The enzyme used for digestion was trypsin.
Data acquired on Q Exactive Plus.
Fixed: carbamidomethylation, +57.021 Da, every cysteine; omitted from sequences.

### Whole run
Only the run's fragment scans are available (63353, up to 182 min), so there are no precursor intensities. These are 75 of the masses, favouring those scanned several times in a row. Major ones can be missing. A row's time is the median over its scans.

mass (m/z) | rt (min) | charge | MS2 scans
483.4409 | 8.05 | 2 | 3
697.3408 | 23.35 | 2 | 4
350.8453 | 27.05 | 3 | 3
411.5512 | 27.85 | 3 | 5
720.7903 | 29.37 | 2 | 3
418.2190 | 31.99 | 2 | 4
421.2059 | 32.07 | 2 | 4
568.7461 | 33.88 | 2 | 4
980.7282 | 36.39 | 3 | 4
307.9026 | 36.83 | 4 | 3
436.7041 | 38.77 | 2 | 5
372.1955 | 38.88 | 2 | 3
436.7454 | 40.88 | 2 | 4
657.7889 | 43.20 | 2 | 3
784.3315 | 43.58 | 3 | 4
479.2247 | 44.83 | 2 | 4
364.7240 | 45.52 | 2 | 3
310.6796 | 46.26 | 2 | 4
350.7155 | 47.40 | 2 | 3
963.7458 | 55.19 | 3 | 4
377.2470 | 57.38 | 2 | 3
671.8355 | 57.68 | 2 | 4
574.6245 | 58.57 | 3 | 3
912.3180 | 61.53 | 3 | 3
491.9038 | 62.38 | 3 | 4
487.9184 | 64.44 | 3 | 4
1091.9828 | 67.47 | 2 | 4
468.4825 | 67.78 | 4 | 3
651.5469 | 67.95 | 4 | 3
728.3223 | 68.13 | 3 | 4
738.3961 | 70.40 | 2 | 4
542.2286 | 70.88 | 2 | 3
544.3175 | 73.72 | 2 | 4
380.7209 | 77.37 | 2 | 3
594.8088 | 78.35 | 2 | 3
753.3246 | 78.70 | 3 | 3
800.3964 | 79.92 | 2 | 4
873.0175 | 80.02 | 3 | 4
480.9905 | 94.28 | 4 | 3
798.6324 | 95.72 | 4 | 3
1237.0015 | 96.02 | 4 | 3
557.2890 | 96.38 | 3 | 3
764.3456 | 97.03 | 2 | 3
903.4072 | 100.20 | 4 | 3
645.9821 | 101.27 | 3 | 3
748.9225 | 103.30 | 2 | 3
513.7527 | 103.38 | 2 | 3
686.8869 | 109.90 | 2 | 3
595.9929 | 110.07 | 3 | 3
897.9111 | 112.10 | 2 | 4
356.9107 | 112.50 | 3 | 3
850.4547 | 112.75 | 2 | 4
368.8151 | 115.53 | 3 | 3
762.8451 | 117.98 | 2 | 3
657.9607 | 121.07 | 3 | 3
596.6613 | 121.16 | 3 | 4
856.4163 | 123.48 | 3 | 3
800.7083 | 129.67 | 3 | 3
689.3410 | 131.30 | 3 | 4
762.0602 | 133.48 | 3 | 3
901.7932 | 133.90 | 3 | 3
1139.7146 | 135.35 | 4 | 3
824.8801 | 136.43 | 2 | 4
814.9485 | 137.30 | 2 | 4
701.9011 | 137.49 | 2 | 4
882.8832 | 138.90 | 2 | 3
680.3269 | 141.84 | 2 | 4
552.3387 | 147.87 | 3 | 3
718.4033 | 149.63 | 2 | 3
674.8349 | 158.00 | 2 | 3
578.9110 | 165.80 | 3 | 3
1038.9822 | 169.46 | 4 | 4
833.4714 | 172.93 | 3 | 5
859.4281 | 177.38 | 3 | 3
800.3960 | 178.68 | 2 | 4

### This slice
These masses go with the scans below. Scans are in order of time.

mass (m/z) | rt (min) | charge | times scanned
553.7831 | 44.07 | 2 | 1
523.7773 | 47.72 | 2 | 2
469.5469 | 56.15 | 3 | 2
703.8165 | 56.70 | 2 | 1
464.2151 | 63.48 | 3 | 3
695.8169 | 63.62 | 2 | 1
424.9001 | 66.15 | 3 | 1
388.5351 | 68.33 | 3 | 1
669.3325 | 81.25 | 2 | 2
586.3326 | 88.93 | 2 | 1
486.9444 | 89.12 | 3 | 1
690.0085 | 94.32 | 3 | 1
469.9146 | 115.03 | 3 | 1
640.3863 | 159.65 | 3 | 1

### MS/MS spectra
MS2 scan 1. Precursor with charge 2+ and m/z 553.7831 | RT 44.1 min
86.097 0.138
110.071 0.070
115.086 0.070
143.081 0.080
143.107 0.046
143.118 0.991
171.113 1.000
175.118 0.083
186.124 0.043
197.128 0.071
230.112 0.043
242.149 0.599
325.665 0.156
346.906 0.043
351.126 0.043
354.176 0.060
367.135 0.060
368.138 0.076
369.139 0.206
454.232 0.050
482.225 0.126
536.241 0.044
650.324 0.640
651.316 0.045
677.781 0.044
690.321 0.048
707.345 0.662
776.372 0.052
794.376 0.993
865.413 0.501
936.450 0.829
Putative IDs:
1. AVAASGPGSSFR | 99%
Annotation:
ion	m/z
AA-CO internal	115.086
AA internal	143.081
a2	143.118
b2	171.113
y1	175.118
AAS internal	230.112
b3	242.149
y6++	325.665
y7++	354.176
y5-NH3	536.241
y6	650.324
y7-NH3	690.321
y7	707.345
y8-H2O	776.372
y8	794.376
y9	865.413
y10	936.450

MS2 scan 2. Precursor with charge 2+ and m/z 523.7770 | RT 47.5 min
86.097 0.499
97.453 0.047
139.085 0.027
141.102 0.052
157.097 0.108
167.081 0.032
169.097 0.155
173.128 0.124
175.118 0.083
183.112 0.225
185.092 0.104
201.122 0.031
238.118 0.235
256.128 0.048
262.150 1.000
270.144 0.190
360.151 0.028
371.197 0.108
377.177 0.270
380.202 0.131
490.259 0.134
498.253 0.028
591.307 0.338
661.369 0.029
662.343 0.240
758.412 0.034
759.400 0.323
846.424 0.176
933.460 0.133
Putative IDs:
1. LSSPATLN(+0.98)SR | 99%
Annotation:
ion	m/z
immonium L/I	86.097
PA-CO internal	141.102
SP-CO internal	157.097
SP-H2O internal	167.081
PA internal	169.097
a2	173.128
y1	175.118
b2-H2O	183.112
SP internal	185.092
b2	201.122
SPA-H2O internal	238.118
SPA internal	256.128
y2	262.150
b3-H2O	270.144
y3-NH3	360.151
y7-H2O++	371.197
y3	377.177
y7++	380.202
y4	490.259
PATLN(+0.98) internal	498.253
y5	591.307
y6	662.343
y7	759.400
y8	846.424
y9	933.460

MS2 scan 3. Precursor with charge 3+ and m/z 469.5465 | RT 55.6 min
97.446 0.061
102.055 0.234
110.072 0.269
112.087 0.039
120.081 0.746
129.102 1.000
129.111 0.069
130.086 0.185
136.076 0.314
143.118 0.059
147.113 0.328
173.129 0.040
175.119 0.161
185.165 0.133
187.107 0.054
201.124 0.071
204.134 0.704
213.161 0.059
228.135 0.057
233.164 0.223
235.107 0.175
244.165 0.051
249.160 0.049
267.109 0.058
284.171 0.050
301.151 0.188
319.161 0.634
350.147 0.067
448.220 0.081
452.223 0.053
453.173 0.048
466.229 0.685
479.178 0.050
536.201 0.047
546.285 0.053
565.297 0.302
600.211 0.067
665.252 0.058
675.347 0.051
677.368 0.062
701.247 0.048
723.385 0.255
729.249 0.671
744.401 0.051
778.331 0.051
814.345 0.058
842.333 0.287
Putative IDs:
1. M(+15.99)EHEGEIVFDGK | 99%
Annotation:
ion	m/z
immonium E	102.055
immonium H	110.072
immonium F	120.081
y1-H2O	129.102
y1-NH3	130.086
y1	147.113
IV-CO internal	185.165
y2-NH3	187.107
y2	204.134
IV internal	213.161
EH internal	267.109
y3-H2O	301.151
y3	319.161
b3-CH4SO	350.147
y4-H2O	448.220
EHEG internal	453.173
y4	466.229
y5	565.297
b5	600.211
b6-CH4SO	665.252
b6	729.249
b7-CH4SO	778.331
b7	842.333

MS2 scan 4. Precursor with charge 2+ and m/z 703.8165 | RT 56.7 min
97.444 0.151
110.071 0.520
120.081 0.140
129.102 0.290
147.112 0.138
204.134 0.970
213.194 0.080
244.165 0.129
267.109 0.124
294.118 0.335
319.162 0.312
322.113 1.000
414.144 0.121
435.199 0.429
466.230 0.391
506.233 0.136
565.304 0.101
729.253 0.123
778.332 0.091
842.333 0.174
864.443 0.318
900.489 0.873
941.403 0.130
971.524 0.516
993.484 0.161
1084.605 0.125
Same neutral mass as scan 3, in a different charge state. Shared peaks include scan 3's b6, b7, y1, y2, y3, y4 and y5.
Putative IDs:
1. M(+15.99)EHEGEIVFDGK | 99%
Annotation:
ion	m/z
immonium H	110.071
immonium F	120.081
y1-H2O	129.102
y1	147.112
y2	204.134
EH internal	267.109
y3	319.162
b3	414.144
y4	466.230
y5	565.304
b6	729.253
b7-CH4SO	778.332
b7	842.333
y8	864.443
b8	941.403
y9	993.484

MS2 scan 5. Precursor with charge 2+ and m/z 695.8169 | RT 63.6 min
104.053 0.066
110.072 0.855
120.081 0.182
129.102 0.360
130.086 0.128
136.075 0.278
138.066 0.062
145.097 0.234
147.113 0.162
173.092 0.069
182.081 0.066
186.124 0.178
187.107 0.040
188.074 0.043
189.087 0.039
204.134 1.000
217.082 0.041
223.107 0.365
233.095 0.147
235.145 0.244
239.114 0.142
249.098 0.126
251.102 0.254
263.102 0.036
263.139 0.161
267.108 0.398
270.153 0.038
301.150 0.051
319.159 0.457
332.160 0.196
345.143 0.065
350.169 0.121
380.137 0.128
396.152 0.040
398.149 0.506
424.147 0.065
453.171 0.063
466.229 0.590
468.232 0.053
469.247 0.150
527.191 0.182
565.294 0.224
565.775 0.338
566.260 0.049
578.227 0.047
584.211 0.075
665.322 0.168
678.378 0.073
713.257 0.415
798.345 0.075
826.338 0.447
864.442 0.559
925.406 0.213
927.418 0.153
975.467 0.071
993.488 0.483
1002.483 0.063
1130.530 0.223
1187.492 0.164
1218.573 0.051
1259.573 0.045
Against scan 3, this peptide measures about 16.00 Da lighter. The peaks in common include that scan's y1, y2, y3, y4 and y5. Moved by the same mass: scan 3's b5 to 584.211, b6 to 713.257, b7 to 826.338.
Putative IDs:
1. MEHEGEIVFDGK | 99%
Annotation:
ion	m/z
immonium M	104.053
immonium H	110.072
immonium F	120.081
y1-H2O	129.102
y1-NH3	130.086
y1	147.113
y2-H2O	186.124
y2-NH3	187.107
y2	204.134
a2	233.095
EH-CO internal	239.114
EH-H2O internal	249.098
FD internal	263.102
EH internal	267.108
y3-H2O	301.150
y3	319.159
b3-H2O	380.137
EHE internal	396.152
b3	398.149
EHEG internal	453.171
y4	466.229
b4	527.191
y5	565.294
y10++	565.775
b5	584.211
y6	678.378
b6	713.257
a7	798.345
b7	826.338
y8	864.442
b8	925.406
y9-H2O	975.467
y9	993.488
y10	1130.530
b10	1187.492
y11	1259.573

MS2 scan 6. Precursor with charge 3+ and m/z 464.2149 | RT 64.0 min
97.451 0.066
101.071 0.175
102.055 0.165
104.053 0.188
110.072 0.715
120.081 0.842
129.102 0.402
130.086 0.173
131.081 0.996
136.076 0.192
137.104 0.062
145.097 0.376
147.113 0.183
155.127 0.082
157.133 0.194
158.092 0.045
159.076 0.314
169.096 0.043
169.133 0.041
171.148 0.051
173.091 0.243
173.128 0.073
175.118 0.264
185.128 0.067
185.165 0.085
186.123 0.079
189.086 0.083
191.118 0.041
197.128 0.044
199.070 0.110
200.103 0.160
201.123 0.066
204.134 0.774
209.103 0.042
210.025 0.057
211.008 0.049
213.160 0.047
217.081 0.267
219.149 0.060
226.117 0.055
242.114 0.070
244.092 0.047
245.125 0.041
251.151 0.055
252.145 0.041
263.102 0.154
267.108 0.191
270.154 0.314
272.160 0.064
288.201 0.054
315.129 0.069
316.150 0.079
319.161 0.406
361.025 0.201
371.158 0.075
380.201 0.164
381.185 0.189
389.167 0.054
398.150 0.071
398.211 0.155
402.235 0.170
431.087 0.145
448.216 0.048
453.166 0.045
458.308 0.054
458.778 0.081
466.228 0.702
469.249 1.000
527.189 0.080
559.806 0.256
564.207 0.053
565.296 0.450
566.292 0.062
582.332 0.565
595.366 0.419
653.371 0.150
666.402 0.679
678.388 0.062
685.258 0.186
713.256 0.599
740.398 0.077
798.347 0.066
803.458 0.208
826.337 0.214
Same neutral mass as scan 5, in a different charge state and at about the same time. Recurring here: scan 5's b6, b7, y1, y2, y3, y4, y5 and y6.
Putative IDs:
1. MEHEGEIVFDGK | 99%
Annotation:
ion	m/z
immonium E	102.055
immonium M	104.053
immonium H	110.072
immonium F	120.081
y1-H2O	129.102
y1-NH3	130.086
y1	147.113
y2-H2O	186.123
y2	204.134
y3	319.161
b3	398.150
y4-H2O	448.216
y4	466.228
b4	527.189
y5	565.296
y6	678.388
a6	685.258
b6	713.256
a7	798.347
b7	826.337

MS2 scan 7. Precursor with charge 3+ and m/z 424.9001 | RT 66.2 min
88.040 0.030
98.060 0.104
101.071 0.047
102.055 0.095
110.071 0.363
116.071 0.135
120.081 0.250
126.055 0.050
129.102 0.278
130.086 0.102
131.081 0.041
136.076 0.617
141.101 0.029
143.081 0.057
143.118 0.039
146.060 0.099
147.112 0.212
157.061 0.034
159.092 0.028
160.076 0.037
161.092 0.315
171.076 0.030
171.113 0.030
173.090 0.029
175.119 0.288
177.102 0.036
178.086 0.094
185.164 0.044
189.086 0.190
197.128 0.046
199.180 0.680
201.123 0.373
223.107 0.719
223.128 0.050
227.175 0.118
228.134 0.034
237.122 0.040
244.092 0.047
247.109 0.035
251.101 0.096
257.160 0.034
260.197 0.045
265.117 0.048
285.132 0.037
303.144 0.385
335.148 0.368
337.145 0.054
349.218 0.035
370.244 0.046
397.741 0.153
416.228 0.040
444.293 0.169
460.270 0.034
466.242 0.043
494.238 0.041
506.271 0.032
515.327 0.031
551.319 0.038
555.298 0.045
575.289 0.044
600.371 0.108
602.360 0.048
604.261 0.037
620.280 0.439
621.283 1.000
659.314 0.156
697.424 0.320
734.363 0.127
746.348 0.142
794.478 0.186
Putative IDs:
1. SYDIPPPKLDK | 99%
Annotation:
ion	m/z
immonium D	88.040
y1-H2O	129.102
y1-NH3	130.086
immonium Y	136.076
y1	147.112
a2	223.107
b2	251.101
y6++	349.218
y7++	397.741
b9++	506.271
PPKLD internal	551.319
y5	600.371
y6	697.424
y7	794.478

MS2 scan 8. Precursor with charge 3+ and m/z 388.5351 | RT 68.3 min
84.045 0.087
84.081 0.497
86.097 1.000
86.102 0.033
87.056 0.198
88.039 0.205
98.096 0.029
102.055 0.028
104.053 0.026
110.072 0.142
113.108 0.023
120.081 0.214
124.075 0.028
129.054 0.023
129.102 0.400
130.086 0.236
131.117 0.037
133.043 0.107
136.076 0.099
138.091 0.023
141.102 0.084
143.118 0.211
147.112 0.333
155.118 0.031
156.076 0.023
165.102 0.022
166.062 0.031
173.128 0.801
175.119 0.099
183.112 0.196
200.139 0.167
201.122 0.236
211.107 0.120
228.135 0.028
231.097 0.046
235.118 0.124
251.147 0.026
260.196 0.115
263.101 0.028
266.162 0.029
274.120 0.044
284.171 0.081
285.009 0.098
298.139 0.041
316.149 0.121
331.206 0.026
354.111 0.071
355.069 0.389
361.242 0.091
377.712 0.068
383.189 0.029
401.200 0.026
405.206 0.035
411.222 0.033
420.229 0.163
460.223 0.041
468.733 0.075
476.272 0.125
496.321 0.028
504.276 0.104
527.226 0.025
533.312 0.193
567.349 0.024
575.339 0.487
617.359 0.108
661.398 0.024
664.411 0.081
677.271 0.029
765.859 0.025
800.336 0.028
Putative IDs:
1. NLCDKLCIK | 99%
Annotation:
ion	m/z
immonium K-NH3	84.081
immonium L/I	86.097
a1	87.056
immonium D	88.039
y1-H2O	129.102
y1-NH3	130.086
immonium C(cam)	133.043
y1	147.112
a2	200.139
b2-NH3	211.107
b2	228.135
y2	260.196
b5++	316.149
y5++	331.206
y3	420.229
y7-NH3++	460.223
y7++	468.733
y4	533.312
y5	661.398

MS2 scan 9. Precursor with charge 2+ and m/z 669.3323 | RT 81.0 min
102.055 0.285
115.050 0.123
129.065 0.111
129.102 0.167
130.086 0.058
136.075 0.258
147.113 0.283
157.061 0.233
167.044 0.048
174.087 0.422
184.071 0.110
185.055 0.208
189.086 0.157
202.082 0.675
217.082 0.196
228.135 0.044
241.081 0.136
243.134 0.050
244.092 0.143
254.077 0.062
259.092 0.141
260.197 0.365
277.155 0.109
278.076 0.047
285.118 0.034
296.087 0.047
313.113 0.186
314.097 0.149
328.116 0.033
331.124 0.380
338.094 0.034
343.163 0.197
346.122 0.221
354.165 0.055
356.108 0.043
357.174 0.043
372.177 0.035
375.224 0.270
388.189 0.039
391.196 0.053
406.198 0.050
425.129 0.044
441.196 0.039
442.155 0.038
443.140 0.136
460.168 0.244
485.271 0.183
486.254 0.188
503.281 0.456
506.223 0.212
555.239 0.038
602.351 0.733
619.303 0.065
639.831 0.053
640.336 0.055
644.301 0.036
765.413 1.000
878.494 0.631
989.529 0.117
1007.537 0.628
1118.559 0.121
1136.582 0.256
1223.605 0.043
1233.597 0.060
Putative IDs:
1. NSEELYVQDLK | 99%
Annotation:
ion	m/z
immonium E	102.055
y1-H2O	129.102
y1-NH3	130.086
immonium Y	136.075
y1	147.113
a2	174.087
b2-H2O	184.071
b2-NH3	185.055
SE-CO internal	189.086
b2	202.082
SE internal	217.082
VQ internal	228.135
EE-H2O internal	241.081
EL internal	243.134
QD internal	244.092
EE internal	259.092
y2	260.197
LY internal	277.155
b3-H2O	313.113
b3-NH3	314.097
b3	331.124
VQD internal	343.163
SEE internal	346.122
EEL-H2O internal	354.165
QDL internal	357.174
EEL internal	372.177
y3	375.224
ELY-H2O internal	388.189
YVQ internal	391.196
ELY internal	406.198
b4-H2O	442.155
b4-NH3	443.140
b4	460.168
y4-H2O	485.271
y4-NH3	486.254
y4	503.281
YVQD internal	506.223
b5-H2O	555.239
y5	602.351
y6	765.413
y7	878.494
y8-H2O	989.529
y8	1007.537
y9	1136.582
y10	1223.605

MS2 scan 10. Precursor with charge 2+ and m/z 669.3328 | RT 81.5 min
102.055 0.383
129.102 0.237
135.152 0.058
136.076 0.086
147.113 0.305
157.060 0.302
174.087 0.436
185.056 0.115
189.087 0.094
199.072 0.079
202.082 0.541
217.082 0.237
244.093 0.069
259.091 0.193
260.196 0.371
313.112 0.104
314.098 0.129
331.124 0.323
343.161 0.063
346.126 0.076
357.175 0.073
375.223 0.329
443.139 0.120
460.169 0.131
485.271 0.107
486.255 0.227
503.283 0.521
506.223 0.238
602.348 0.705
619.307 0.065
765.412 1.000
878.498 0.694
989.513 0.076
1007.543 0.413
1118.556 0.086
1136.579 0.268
The same precursor as scan 9. Recurring here: that scan's y2, y3, y4, y5, y6, y7, y8 and y9.
Putative IDs:
1. NSEELYVQDLK | 99%
Annotation:
ion	m/z
immonium E	102.055
y1-H2O	129.102
immonium Y	136.076
y1	147.113
a2	174.087
b2-NH3	185.056
SE-CO internal	189.087
SE-H2O internal	199.072
b2	202.082
SE internal	217.082
QD internal	244.093
EE internal	259.091
y2	260.196
b3-H2O	313.112
b3-NH3	314.098
b3	331.124
VQD internal	343.161
SEE internal	346.126
QDL internal	357.175
y3	375.223
b4-NH3	443.139
b4	460.169
y4-H2O	485.271
y4-NH3	486.255
y4	503.283
YVQD internal	506.223
y5	602.348
y6	765.412
y7	878.498
y8	1007.543
y9	1136.579

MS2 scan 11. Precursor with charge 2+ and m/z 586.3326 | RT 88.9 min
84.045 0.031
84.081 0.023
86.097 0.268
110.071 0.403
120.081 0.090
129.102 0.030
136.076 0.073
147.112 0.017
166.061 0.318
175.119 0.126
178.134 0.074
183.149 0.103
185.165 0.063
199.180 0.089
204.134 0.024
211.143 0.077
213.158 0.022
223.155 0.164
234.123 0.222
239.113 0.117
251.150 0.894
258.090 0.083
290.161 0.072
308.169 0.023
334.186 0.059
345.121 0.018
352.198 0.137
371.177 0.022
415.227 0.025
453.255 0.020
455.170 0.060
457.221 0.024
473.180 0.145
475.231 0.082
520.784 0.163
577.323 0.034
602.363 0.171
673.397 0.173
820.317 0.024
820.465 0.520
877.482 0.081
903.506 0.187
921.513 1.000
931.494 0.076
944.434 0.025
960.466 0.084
Putative IDs:
1. LHTFAGLSGLR | 99%
Annotation:
ion	m/z
immonium L/I	86.097
immonium H	110.071
immonium F	120.081
y1	175.119
a2	223.155
HT internal	239.113
b2	251.150
b3-H2O	334.186
b3	352.198
y4-NH3	415.227
HTFA internal	457.221
y10-H2O++	520.784
prec-H2O++	577.323
y6	602.363
y7	673.397
y8	820.465
y9-H2O	903.506
y9	921.513

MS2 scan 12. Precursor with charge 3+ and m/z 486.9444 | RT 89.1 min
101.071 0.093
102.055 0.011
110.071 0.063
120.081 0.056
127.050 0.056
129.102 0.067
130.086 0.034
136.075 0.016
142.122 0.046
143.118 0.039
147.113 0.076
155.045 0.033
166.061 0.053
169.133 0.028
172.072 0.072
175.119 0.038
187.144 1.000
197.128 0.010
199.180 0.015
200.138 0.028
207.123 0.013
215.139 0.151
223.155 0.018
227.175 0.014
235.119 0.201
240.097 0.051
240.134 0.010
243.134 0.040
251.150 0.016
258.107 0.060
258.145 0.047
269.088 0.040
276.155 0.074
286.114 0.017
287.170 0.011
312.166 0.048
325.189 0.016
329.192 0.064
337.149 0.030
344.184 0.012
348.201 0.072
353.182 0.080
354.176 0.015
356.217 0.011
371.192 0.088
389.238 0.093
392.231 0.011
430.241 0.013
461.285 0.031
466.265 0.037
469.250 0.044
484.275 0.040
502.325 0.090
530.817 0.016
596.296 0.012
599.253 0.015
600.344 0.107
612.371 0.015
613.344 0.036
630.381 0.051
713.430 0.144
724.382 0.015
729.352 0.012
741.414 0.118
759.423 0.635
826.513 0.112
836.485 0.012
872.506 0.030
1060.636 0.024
Putative IDs:
1. GNNIPHIIIGTPGR | 99%
Annotation:
ion	m/z
immonium H	110.071
b2-NH3	155.045
b2	172.072
y1	175.119
b3-NH3	269.088
b3	286.114
y3-NH3	312.166
y3	329.192
y4	430.241
y5-H2O	469.250
y10++	530.817
y6	600.344
y7	713.430
y8	826.513
y10	1060.636

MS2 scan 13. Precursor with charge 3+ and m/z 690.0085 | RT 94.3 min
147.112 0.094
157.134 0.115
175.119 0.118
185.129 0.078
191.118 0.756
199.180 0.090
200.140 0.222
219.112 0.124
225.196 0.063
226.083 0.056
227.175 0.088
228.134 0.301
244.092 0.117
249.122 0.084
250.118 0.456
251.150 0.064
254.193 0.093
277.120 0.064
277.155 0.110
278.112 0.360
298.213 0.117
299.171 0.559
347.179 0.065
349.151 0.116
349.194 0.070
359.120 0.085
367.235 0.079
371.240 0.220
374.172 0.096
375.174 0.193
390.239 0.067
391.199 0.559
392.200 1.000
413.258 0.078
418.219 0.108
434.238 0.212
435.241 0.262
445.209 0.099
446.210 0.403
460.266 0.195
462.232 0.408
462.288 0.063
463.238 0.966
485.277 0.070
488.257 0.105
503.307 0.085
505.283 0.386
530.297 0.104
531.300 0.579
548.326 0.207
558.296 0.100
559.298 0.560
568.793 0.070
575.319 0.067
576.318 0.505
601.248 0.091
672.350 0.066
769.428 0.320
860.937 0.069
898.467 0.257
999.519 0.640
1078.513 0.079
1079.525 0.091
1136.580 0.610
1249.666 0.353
Putative IDs:
1. AFENEDIIHTEGNINPVR | 99%
Annotation:
ion	m/z
y1	175.119
a2	191.118
b2	219.112
NED internal	359.120
y3	371.240
y4	485.277
y10++	568.793
y7	769.428
y15++	860.937
y8	898.467
y9	999.519
y10	1136.580
y11	1249.666

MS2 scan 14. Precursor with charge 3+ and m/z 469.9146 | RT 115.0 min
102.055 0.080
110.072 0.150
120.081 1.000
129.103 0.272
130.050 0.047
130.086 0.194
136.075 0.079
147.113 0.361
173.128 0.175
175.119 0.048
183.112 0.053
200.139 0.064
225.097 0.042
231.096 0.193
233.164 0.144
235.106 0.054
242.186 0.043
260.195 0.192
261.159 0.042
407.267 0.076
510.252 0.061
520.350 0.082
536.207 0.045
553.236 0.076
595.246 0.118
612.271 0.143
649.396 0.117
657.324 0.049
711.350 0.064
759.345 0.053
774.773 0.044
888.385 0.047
Putative IDs:
1. NPREDFELFLK | 99%
Annotation:
ion	m/z
immonium E	102.055
immonium F	120.081
y1-H2O	129.103
y1-NH3	130.086
y1	147.113
LF-CO internal	233.164
y2-H2O	242.186
y2	260.195
LF internal	261.159
y3	407.267
y4	520.350
b5-NH3	595.246
b5	612.271
y5	649.396
b6	759.345
b7	888.385

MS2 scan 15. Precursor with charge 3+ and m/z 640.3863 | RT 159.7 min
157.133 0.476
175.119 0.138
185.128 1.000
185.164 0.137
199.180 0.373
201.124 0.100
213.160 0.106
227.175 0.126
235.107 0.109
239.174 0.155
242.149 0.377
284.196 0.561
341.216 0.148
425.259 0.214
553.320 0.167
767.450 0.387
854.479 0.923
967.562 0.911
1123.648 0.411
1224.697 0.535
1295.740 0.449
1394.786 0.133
Putative IDs:
1. IAVLQVATGVISTLQIHR | 99%
Annotation:
ion	m/z
a2	157.133
y1	175.119
b2	185.128
VL-CO internal	185.164
IS internal	201.124
VL internal	213.160
LQ internal	242.149
b3	284.196
VLQ internal	341.216
y3	425.259
y4	553.320
y6	767.450
y7	854.479
y8	967.562
y10	1123.648
y11	1224.697
y12	1295.740
y13	1394.786

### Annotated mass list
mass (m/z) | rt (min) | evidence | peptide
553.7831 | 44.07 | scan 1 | AVAASGPGSSFR
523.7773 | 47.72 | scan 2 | LSSPATLN(+0.98)SR
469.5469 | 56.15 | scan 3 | M(+15.99)EHEGEIVFDGK
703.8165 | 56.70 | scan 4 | M(+15.99)EHEGEIVFDGK
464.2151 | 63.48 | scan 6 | MEHEGEIVFDGK
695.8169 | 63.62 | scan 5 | MEHEGEIVFDGK
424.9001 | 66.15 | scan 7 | SYDIPPPKLDK
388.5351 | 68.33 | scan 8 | NLCDKLCIK
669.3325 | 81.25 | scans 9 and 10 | NSEELYVQDLK
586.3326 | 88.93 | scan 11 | LHTFAGLSGLR
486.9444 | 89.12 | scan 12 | GNNIPHIIIGTPGR
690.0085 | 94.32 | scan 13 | AFENEDIIHTEGNINPVR
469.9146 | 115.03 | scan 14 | NPREDFELFLK
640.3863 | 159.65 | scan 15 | IAVLQVATGVISTLQIHR